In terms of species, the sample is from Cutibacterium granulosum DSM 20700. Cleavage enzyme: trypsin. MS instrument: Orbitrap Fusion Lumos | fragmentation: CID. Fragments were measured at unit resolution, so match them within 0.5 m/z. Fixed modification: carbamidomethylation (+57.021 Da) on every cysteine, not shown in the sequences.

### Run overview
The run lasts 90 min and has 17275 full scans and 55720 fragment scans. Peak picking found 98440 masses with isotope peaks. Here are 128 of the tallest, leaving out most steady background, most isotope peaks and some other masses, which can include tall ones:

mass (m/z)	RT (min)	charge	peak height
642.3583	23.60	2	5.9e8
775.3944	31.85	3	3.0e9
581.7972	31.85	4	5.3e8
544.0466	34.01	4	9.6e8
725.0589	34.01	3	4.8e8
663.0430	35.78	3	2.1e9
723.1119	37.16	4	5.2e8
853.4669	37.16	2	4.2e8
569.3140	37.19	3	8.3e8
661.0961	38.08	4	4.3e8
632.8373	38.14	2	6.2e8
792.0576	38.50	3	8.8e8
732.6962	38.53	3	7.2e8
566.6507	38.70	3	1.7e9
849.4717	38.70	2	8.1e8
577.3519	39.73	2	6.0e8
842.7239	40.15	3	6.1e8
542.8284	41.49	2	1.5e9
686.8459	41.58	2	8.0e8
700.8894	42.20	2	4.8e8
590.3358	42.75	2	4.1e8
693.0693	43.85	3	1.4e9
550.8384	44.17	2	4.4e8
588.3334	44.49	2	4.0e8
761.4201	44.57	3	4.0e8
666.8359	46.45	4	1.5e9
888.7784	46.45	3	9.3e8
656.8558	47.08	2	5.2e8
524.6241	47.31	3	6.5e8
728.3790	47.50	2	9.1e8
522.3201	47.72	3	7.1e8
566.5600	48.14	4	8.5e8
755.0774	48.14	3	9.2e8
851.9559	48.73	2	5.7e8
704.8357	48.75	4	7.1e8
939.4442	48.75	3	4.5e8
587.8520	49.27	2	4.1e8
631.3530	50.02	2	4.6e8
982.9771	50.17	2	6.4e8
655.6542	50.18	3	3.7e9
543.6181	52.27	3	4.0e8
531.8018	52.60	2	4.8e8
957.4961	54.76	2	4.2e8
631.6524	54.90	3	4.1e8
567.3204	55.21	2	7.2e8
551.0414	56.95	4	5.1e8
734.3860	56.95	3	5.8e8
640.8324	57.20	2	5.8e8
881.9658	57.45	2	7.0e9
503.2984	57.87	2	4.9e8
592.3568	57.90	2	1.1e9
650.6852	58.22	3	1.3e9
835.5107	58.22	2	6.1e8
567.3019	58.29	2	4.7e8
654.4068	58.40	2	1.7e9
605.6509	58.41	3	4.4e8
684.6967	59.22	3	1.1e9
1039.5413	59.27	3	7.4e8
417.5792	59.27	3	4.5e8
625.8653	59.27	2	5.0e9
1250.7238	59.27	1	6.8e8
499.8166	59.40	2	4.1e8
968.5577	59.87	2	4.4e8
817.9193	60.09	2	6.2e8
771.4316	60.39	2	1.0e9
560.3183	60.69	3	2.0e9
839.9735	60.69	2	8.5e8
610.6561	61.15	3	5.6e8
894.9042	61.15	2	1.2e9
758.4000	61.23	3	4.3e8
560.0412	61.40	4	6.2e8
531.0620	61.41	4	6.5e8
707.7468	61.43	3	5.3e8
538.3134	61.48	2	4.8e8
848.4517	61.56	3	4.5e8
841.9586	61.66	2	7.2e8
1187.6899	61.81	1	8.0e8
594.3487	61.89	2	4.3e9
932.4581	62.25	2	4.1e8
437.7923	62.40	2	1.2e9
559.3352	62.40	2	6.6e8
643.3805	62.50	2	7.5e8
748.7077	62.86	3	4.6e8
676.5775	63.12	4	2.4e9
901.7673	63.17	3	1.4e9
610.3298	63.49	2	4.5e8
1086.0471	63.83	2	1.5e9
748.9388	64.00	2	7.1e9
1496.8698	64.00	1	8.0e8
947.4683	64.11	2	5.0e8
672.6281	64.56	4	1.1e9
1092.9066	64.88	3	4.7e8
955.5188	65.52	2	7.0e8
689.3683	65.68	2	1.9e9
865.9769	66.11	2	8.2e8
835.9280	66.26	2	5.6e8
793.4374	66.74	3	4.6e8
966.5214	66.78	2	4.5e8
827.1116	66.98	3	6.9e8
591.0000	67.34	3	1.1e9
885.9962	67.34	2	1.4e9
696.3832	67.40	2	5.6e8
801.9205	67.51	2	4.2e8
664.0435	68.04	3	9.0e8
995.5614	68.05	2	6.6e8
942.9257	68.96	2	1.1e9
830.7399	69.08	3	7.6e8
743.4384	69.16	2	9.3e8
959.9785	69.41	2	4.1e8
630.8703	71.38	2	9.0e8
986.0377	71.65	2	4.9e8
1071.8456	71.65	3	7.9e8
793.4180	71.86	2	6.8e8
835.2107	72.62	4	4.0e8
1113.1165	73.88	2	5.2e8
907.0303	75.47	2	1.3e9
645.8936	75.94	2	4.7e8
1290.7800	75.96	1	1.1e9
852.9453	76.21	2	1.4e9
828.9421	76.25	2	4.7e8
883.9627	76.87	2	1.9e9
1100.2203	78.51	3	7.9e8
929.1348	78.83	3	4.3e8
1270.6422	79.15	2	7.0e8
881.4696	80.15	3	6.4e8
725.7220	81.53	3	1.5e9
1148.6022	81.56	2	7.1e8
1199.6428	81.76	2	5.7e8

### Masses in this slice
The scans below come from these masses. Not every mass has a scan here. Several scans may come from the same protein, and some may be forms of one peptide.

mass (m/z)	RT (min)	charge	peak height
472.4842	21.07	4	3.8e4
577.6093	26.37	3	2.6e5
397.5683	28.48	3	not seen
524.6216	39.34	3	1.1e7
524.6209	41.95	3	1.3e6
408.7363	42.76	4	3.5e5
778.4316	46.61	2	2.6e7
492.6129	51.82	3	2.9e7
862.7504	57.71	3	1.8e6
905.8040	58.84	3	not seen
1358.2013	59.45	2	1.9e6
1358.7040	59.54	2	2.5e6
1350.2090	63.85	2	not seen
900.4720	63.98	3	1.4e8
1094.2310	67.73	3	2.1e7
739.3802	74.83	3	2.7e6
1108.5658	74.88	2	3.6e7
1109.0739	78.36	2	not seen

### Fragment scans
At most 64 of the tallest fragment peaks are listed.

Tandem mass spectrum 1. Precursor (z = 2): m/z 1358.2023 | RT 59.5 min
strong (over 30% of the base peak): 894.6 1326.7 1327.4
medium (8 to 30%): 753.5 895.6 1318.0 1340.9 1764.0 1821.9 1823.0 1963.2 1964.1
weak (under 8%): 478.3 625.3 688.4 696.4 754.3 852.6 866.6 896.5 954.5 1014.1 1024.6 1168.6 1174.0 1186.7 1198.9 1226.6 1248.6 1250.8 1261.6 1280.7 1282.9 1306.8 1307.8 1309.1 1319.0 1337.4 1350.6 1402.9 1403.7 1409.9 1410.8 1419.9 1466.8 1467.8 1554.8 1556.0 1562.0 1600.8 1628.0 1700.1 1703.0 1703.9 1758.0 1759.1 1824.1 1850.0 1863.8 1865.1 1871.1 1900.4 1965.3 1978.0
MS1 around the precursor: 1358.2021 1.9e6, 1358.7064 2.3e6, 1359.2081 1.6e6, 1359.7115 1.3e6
Fragment annotation:
- y4, 478.3
- y6, 696.4
- y7, 753.5
- y8, 852.6
- y10, 1024.6
- y13, 1306.8
- y14, 1419.9
- y18, 1821.9
- y19, 1978.0
- b8, 894.6
- b13, 1409.9
- b14, 1466.8
- b19, 1963.2
- y14-NH3, 1402.9
- a8, 866.6
- y7 isotope, 754.3
- b8 isotope, 895.6
- y13 isotope, 1307.8
- y14-NH3 isotope, 1403.7
- b13 isotope, 1410.8
- b14 isotope, 1467.8
- y18 isotope, 1823.0
Candidates, best first:
1) VGPWANLRPGTM(ox)LGPQATVGAFTETK 90%
From: Bifunctional protein GlmU (glmU, A0A9X5LSL4)

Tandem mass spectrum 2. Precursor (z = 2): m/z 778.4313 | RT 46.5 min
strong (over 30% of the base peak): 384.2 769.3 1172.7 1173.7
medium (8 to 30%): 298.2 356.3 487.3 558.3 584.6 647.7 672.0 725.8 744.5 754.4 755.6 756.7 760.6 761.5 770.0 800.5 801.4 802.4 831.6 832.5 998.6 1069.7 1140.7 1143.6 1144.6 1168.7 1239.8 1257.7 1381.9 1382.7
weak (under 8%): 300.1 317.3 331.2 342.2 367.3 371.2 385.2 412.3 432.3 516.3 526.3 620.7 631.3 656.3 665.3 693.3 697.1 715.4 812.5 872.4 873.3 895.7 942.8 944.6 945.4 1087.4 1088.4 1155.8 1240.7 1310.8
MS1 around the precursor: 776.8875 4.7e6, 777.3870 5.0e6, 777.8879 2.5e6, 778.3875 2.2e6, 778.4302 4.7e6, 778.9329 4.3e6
Fragment annotation:
- y3, 317.3
- y5, 487.3
- y6, 558.3
- y7, 744.5
- y8, 831.6
- y9, 944.6
- y11, 1172.7
- b4, 384.2
- b8, 812.5
- b9, 998.6
- b10, 1069.7
- b11, 1168.7
- b12, 1239.8
- b14, 1381.9
- y11-NH3, 1155.8
- b4-NH3, 367.3
- a4, 356.3
- a11, 1140.7
- precursor-H2O 2+, 769.3
- b4 isotope, 385.2
- y8 isotope, 832.5
- y11 isotope, 1173.7
- b12 isotope, 1240.7
- b14 isotope, 1382.7
Candidates, best first:
1) VAGRPMLSWAVAAAR 99%
From: Bifunctional protein GlmU (glmU, A0A9X5LSL4)

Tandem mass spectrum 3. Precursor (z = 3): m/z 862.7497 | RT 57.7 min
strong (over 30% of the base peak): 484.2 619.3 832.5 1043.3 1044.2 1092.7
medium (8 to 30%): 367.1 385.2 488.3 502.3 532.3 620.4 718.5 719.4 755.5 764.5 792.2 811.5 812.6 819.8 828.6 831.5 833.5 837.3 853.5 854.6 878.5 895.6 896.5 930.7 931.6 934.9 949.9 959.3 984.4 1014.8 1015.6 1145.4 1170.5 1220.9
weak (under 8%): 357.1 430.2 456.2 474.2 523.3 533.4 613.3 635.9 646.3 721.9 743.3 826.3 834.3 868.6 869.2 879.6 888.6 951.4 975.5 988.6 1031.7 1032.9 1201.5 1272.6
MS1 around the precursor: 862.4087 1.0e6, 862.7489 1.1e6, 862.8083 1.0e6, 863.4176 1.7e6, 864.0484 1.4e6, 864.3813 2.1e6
Fragment annotation:
- y4, 488.3
- y8, 896.5
- y11 2+, 613.3
- y15 2+, 828.6
- y18 2+, 1014.8
- y19 2+, 1043.3
- y20 2+, 1092.7
- b5, 502.3
- b11, 1145.4
- y8-H2O, 878.5
- b4-H2O, 385.2
- b5-H2O, 484.2
- a5, 474.2
- y8-H2O isotope, 879.6
Candidates, best first:
1) SN(deam)SIVGPDCTITDSEIGHDVVITR 85%
2) another sequence or form 15%
From: Bifunctional protein GlmU (glmU, A0A9X5LSL4)

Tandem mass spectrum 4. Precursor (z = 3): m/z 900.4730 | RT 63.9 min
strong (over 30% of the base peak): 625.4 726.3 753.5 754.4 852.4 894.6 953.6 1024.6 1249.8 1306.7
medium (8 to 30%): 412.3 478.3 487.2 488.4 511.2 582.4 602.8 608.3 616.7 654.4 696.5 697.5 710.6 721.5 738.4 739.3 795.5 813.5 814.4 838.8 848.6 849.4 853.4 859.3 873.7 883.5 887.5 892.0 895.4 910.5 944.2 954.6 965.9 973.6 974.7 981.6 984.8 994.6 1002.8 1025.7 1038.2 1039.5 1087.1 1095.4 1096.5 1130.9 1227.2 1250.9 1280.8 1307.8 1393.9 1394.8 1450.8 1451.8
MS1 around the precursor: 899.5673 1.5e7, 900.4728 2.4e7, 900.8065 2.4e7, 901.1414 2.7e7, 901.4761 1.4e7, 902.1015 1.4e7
Relative to scan 1, this peptide measures about 15.99 Da lighter. Recurring here: that scan's b8, y4, y6, y7, y8, y10 and y13. Shifted by that mass: that scan's b13 to 1393.9, b14 to 1450.8.
Fragment annotation:
- y4, 478.3
- y6, 696.5
- y7, 753.5
- y8, 852.4
- y9, 953.6
- y10, 1024.6
- y12, 1249.8
- y13, 1306.7
- y14 2+, 710.6
- y19 2+, 981.6
- y21 2+, 1095.4
- y22 2+, 1130.9
- b7, 738.4
- b8, 894.6
- b12, 1280.8
- b13, 1393.9
- b14, 1450.8
- b14 2+, 726.3
- b16 2+, 838.8
- b20 2+, 1002.8
- b9-H2O, 973.6
- a4, 412.3
- y5 or b6, 625.4
- y20 2+ or b21 2+, 1038.2
- b7 isotope, 739.3
- y7 isotope, 754.4
- y8 isotope, 853.4
- y9 isotope, 954.6
- y10 isotope, 1025.7
- y12 isotope, 1250.9
- y13 isotope, 1307.8
- b13 isotope, 1394.8
- b14 isotope, 1451.8
Candidates, best first:
1) VGPWANLRPGTMLGPQATVGAFTETK 99%
From: Bifunctional protein GlmU (glmU, A0A9X5LSL4)

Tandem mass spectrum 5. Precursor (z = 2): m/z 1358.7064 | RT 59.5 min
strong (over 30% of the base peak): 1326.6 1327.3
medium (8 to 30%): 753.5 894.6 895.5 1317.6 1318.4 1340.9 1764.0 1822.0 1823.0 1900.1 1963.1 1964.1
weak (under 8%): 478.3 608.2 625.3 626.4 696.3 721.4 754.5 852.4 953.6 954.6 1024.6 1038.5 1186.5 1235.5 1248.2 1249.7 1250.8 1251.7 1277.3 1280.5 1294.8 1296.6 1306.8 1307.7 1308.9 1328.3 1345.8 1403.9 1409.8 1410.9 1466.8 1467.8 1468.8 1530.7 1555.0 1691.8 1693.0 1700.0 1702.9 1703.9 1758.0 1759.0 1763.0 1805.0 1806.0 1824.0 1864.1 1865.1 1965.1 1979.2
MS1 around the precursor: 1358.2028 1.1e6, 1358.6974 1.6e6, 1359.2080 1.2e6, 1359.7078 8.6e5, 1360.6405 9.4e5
Fragment annotation:
- y4, 478.3
- y6, 696.3
- y7, 753.5
- y8, 852.4
- y9, 953.6
- y10, 1024.6
- y12, 1249.7
- y13, 1306.8
- y18, 1822.0
- b8, 894.6
- b12, 1296.6
- b13, 1409.8
- b14, 1466.8
- b16, 1691.8
- b17, 1763.0
- b18, 1864.1
- b19, 1963.1
- b7-NH3, 721.4
- y7 isotope, 754.5
- b8 isotope, 895.5
- y13 isotope, 1307.7
- y18 isotope, 1823.0
- b19 isotope, 1964.1
Candidates, best first:
1) VGPWANLRPGTM(ox)LGPQATVGAFTETK at M+1 95%
From: Bifunctional protein GlmU (glmU, A0A9X5LSL4)

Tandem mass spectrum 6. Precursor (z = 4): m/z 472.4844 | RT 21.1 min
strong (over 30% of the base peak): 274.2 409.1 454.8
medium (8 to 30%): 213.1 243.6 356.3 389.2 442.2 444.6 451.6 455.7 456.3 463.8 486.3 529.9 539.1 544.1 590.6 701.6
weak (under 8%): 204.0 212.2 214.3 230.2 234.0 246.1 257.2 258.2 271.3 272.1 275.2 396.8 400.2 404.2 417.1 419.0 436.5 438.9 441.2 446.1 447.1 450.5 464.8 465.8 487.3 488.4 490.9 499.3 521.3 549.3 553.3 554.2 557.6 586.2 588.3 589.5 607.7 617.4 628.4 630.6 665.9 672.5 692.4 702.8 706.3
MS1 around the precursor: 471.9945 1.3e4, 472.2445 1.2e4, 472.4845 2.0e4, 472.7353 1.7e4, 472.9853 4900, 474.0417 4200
Fragment annotation:
- y2, 274.2
- y3, 389.2
- y4, 486.3
- y4 2+, 243.6
- y6, 672.5
- y12 3+, 463.8
- b3, 400.2
- b4, 499.3
- b5, 628.4
- b9 2+, 544.1
- b12 2+, 701.6
- y4 isotope, 487.3
Candidates, best first:
1) RDQVEAHLHEDAPDVR 99%
From: Bifunctional protein GlmU (glmU, A0A9X5LSL4)

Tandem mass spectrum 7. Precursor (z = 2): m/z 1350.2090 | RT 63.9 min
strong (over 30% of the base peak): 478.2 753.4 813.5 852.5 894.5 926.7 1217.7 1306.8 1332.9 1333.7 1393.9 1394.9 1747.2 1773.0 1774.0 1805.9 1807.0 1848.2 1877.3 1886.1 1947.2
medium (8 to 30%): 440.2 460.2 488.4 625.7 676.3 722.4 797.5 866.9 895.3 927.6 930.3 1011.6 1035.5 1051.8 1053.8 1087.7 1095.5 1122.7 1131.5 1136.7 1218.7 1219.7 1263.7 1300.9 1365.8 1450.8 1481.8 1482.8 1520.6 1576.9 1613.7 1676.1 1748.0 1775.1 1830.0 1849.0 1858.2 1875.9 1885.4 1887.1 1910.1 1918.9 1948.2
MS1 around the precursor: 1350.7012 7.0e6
The same neutral mass as scan 4, at another charge and at about the same time. Recurring here: that scan's b8, b13, b14, y4, y7, y8, y13 and y21 2+.
Fragment annotation:
- y4, 478.2
- y7, 753.4
- y8, 852.5
- y13, 1306.8
- y18, 1805.9
- y21 2+, 1095.5
- y25 2+, 1300.9
- b4, 440.2
- b8, 894.5
- b13, 1393.9
- b14, 1450.8
- b16, 1676.1
- b17, 1747.2
- b18, 1848.2
- b19, 1947.2
- y4-H2O, 460.2
- b12-NH3, 1263.7
- b18-H2O, 1830.0
- a13, 1365.8
- b13 isotope, 1394.9
- b17 isotope, 1748.0
- y18 isotope, 1807.0
- b18 isotope, 1849.0
- b19 isotope, 1948.2
Candidates, best first:
1) VGPWANLRPGTMLGPQATVGAFTETK 90%
From: Bifunctional protein GlmU (glmU, A0A9X5LSL4)

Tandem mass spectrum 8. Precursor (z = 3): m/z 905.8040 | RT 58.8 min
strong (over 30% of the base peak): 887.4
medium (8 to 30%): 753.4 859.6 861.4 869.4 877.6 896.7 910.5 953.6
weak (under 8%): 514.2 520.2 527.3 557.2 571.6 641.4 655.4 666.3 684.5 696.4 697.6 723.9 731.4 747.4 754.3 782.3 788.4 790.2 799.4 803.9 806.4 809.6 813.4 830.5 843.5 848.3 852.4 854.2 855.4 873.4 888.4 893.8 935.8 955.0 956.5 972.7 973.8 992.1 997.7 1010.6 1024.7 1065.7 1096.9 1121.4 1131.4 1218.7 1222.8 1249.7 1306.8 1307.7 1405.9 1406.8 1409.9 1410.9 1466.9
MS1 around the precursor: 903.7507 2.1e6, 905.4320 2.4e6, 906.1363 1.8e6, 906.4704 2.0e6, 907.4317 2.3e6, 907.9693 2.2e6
Same neutral mass as scan 1, in a different charge state. Shared peaks include scan 1's b13, b14, y6, y7, y10 and y13.
Fragment annotation:
- y6, 696.4
- y7, 753.4
- y9, 953.6
- y10, 1024.7
- y12, 1249.7
- y13, 1306.8
- b13, 1409.9
- b14, 1466.9
- b20 2+, 1010.6
- b8-NH3, 877.6
- y6 isotope, 697.6
- y7 isotope, 754.3
- y13 isotope, 1307.7
- b13 isotope, 1410.9
Candidates, best first:
1) VGPWANLRPGTM(ox)LGPQATVGAFTETK 70%
2) VGPW(ox)ANLRPGTMLGPQATVGAFTETK 15%
3) another sequence or form 15%
From: Bifunctional protein GlmU (glmU, A0A9X5LSL4)

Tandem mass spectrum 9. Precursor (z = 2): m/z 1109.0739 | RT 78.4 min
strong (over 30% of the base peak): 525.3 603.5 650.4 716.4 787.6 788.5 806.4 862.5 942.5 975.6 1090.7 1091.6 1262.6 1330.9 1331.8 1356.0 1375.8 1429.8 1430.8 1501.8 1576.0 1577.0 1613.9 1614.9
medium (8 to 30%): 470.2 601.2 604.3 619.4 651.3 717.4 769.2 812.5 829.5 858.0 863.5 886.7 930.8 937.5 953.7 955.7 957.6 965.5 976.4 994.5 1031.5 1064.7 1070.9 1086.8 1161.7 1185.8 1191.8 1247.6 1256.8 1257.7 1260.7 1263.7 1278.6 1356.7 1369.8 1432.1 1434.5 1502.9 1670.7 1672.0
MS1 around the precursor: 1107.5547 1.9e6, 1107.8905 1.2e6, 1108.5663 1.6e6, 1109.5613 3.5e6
Fragment annotation:
- y6, 650.4
- y8, 862.5
- y9, 975.6
- y10, 1090.7
- y11, 1161.7
- y12, 1262.6
- y13, 1375.8
- y15, 1576.0
- b9, 955.7
- y9-H2O, 957.6
- b5-H2O, 525.3
- b9-H2O, 937.5
- y6 isotope, 651.3
- y8 isotope, 863.5
- y9 isotope, 976.4
- y12 isotope, 1263.7
- y15 isotope, 1577.0
Candidates, best first:
1) EQGN(deam)LVTVLTADLPDPTGYGR 60%
2) EQGNLVTVLTADLPDPTGYGR at M+1 15%
3) EQ(deam)GNLVTVLTADLPDPTGYGR 15%
From: Bifunctional protein GlmU (glmU, A0A9X5LSL4)

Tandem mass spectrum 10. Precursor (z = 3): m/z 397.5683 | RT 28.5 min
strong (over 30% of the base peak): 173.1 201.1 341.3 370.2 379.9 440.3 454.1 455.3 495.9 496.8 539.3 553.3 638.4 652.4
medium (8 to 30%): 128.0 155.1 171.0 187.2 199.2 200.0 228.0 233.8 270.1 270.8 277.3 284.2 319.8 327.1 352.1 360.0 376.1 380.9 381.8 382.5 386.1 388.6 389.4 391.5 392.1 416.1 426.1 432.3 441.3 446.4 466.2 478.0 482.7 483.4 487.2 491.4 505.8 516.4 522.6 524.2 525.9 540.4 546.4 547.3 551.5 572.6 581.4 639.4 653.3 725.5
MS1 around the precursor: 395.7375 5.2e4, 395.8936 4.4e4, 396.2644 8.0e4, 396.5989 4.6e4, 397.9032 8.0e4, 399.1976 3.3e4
Fragment annotation:
- y2, 284.2
- y3, 341.3
- y4, 440.3
- y5, 539.3
- y5 2+, 270.1
- y6, 638.4
- y6 2+, 319.8
- y9 2+, 482.7
- b5, 553.3
- b5 2+, 277.3
- b6, 652.4
- b7 2+, 376.1
- y8 2+ or b8 2+, 426.1
- b4 or b9 2+, 454.1
- y4 isotope, 441.3
- y5 isotope, 540.4
- y6 isotope, 639.4
- b6 isotope, 653.3
Candidates, best first:
1) PENLVVVVGHK 99%
From: Bifunctional protein GlmU (glmU, A0A9X5LSL4)

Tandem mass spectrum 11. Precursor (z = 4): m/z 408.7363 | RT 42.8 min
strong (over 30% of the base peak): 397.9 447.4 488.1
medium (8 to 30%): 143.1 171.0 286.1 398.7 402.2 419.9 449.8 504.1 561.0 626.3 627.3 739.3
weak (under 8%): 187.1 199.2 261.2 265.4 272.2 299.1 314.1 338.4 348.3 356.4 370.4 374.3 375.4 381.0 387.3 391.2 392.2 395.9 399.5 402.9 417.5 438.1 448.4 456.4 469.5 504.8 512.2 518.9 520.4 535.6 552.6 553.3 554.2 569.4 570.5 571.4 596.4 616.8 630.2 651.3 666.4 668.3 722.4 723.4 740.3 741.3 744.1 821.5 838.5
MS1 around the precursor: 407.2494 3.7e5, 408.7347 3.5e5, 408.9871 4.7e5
Fragment annotation:
- y6 2+, 348.3
- y7 2+, 397.9
- y8 2+, 447.4
- y9 2+, 504.1
- y10 2+, 561.0
- y12 3+, 449.8
- y13 3+, 488.1
- b2, 171.0
- b3, 286.1
- b5, 512.2
- b6, 626.3
- b7, 739.3
- b7 2+, 370.4
- b8 2+, 419.9
- b10 2+, 518.9
- a2, 143.1
- b6 isotope, 627.3
- b7 isotope, 740.3
Candidates, best first:
1) GLDPENLVVVVGHKR 99%
From: Bifunctional protein GlmU (glmU, A0A9X5LSL4)

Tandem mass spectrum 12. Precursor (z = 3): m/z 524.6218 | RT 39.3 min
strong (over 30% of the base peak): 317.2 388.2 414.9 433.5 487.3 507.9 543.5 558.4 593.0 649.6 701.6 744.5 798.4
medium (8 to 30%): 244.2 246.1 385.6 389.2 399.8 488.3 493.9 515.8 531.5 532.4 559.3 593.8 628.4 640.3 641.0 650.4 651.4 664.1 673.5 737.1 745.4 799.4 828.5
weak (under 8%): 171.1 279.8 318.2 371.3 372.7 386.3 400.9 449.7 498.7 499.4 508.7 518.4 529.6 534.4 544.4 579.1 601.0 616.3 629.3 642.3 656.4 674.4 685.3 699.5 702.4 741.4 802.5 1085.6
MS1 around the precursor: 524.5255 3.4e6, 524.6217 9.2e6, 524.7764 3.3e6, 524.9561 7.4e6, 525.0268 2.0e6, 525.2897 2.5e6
Relative to scan 2, this peptide measures about 16.00 Da heavier. Shared peaks include scan 2's y3, y5, y6 and y7. Shifted by that mass: scan 2's b8 to 828.5, b10 to 1085.6.
Fragment annotation:
- y2, 246.1
- y3, 317.2
- y4, 388.2
- y5, 487.3
- y5 2+, 244.2
- y6, 558.4
- y6 2+, 279.8
- y7, 744.5
- y7 2+, 372.7
- y13 2+, 701.6
- y14 2+, 737.1
- b2, 171.1
- b7, 741.4
- b8, 828.5
- b8 2+, 414.9
- b9 2+, 507.9
- b10, 1085.6
- b10 2+, 543.5
- b11 2+, 593.0
- b14 2+, 699.5
- b10-H2O 2+, 534.4
- b6 or b12 2+, 628.4
- b13 2+ or y12-H2O 2+, 664.1
- y4 isotope, 389.2
- y5 isotope, 488.3
- y6 isotope, 559.3
- y7 isotope, 745.4
Candidates, best first:
1) VAGRPM(ox)LSWAVAAAR 99%
From: Bifunctional protein GlmU (glmU, A0A9X5LSL4)

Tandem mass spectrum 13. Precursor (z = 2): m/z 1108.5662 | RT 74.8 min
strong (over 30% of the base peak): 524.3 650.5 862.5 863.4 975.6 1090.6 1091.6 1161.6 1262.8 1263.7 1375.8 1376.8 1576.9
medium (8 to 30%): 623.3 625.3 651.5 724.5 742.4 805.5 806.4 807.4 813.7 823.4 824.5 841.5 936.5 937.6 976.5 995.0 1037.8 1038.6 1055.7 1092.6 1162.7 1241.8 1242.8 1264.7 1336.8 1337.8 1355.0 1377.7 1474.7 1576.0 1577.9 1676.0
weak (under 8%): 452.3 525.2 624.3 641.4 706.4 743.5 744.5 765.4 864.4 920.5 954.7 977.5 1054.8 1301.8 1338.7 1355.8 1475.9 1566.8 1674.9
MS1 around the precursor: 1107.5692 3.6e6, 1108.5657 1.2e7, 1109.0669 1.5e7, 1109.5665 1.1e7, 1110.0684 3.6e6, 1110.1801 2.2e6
Fragment annotation:
- y4, 452.3
- y6, 650.5
- y7, 765.4
- y8, 862.5
- y9, 975.6
- y10, 1090.6
- y11, 1161.6
- y12, 1262.8
- y13, 1375.8
- y14, 1474.7
- y15, 1576.0
- y16, 1674.9
- b6, 641.4
- b7, 742.4
- b8, 841.5
- b9, 954.7
- b10, 1055.7
- b12, 1241.8
- b15, 1566.8
- b5-H2O, 524.3
- b7-H2O, 724.5
- b10-H2O, 1037.8
- b10-NH3, 1038.6
- b13-H2O, 1336.8
- b5-H2O isotope, 525.2
- y6 isotope, 651.5
- b7 isotope, 743.5
- y8 isotope, 863.4
- y9 isotope, 976.5
- y10 isotope, 1091.6
- y11 isotope, 1162.7
- b12 isotope, 1242.8
- y14 isotope, 1475.9
Candidates, best first:
1) EQGNLVTVLTADLPDPTGYGR 99%
From: Bifunctional protein GlmU (glmU, A0A9X5LSL4)

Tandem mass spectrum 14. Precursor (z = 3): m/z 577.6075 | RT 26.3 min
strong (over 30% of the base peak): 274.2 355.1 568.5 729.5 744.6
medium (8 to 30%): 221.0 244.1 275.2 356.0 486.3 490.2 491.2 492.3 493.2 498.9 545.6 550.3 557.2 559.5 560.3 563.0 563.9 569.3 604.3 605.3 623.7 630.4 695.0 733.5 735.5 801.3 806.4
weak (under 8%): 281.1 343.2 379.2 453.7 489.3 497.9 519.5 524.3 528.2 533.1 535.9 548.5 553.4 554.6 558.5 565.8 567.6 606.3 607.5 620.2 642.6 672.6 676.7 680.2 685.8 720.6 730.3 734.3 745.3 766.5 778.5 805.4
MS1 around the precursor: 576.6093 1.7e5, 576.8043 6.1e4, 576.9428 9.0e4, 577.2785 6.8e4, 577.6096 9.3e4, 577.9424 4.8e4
Against scan 6, this peptide measures about 156.11 Da lighter. Shared peaks include scan 6's y2 and y4. Moved by the same mass, divided by the ion's charge: scan 6's b3 to 244.1 (b2 here), b4 to 343.2 (b3 here), b12 2+ to 623.7 (b11 2+ here).
Fragment annotation:
- y2, 274.2
- y4, 486.3
- y5, 557.2
- y7, 801.3
- y11 2+, 630.4
- y12 2+, 695.0
- y13 2+, 744.6
- b2, 244.1
- b3, 343.2
- b6, 680.2
- b11 2+, 623.7
- b13 2+, 729.5
- y13-H2O 2+, 735.5
Candidates, best first:
1) DQVEAHLHEDAPDVR 99%
From: Bifunctional protein GlmU (glmU, A0A9X5LSL4)

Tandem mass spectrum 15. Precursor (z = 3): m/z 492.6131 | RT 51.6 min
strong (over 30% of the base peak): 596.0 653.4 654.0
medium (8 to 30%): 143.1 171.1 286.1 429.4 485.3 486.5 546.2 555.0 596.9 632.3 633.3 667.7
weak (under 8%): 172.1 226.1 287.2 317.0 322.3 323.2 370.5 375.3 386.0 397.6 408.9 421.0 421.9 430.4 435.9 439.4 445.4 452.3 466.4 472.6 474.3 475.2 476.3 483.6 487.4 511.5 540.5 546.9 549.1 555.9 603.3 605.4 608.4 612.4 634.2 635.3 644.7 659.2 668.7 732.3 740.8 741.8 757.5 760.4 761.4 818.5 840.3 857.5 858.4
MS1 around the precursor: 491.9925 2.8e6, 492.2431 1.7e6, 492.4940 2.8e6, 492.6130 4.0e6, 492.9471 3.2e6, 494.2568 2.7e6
Compared with scan 11, this peptide measures about 156.10 Da lighter. Recurring here: that scan's b2, b3 and b7 2+.
Fragment annotation:
- y11 2+, 596.0
- y12 2+, 653.4
- b2, 171.1
- b3, 286.1
- b7 2+, 370.5
- a2, 143.1
- precursor-H2O 3+, 486.5
Candidates, best first:
1) GLDPENLVVVVGHK 60%
2) another sequence or form 40%
From: Bifunctional protein GlmU (glmU, A0A9X5LSL4), if the peptide is right

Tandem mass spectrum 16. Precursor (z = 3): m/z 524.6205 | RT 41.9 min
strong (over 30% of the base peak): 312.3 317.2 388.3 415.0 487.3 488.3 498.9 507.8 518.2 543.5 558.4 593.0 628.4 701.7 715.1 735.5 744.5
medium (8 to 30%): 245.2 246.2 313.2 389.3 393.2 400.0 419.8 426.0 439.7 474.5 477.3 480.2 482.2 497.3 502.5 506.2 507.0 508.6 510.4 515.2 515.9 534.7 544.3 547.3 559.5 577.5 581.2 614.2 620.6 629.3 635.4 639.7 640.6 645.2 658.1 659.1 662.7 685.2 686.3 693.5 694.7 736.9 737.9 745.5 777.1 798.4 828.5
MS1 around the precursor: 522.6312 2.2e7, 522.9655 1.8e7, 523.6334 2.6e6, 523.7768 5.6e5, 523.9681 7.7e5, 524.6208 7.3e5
Same precursor as scan 12, but 3 min later. Recurring here: scan 12's y2, y3, y4, y5, y6, y7, y13 2+ and y14 2+.
Fragment annotation:
- y2, 246.2
- y3, 317.2
- y4, 388.3
- y5, 487.3
- y6, 558.4
- y7, 744.5
- y13 2+, 701.7
- y14 2+, 736.9
- b8, 828.5
- b8 2+, 415.0
- b9 2+, 507.8
- b10 2+, 543.5
- b11 2+, 593.0
- b9-H2O 2+, 498.9
- b12 2+ or b6, 628.4
- y4 isotope, 389.3
- y6 isotope, 559.5
- y7 isotope, 745.5
Candidates, best first:
1) VAGRPM(ox)LSWAVAAAR 99%
From: Bifunctional protein GlmU (glmU, A0A9X5LSL4)

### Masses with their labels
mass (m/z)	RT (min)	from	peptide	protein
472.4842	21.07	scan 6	RDQVEAHLHEDAPDVR	glmU
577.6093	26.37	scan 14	DQVEAHLHEDAPDVR	glmU
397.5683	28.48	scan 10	PENLVVVVGHK	glmU
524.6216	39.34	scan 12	VAGRPM(ox)LSWAVAAAR	glmU
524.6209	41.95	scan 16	VAGRPM(ox)LSWAVAAAR	glmU
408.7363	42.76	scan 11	GLDPENLVVVVGHKR	glmU
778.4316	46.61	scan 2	VAGRPMLSWAVAAAR	glmU
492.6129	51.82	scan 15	GLDPENLVVVVGHK (uncertain)	glmU, if the peptide is right
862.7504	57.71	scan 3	SN(deam)SIVGPDCTITDSEIGHDVVITR	glmU
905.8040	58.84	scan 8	VGPWANLRPGTM(ox)LGPQATVGAFTETK (site uncertain)	glmU
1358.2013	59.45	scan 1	VGPWANLRPGTM(ox)LGPQATVGAFTETK	glmU
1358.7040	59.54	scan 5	VGPWANLRPGTM(ox)LGPQATVGAFTETK at M+1	glmU
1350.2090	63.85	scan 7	VGPWANLRPGTMLGPQATVGAFTETK	glmU
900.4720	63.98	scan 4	VGPWANLRPGTMLGPQATVGAFTETK	glmU
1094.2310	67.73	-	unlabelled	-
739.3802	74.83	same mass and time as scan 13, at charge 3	EQGNLVTVLTADLPDPTGYGR	glmU
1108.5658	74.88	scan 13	EQGNLVTVLTADLPDPTGYGR	glmU
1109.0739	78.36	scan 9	EQGN(deam)LVTVLTADLPDPTGYGR (uncertain)	glmU

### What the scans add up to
- Scans 1, 2, 3, 4, 5, 6, 7, 8, 9, 10, 11, 12, 13, 14 and 16: 8 peptides of Bifunctional protein GlmU (glmU, A0A9X5LSL4). These scans cover residues 36-80, 132-152, 305-328 and 342-367 of its 470 residues. Scan 15 may belong here too.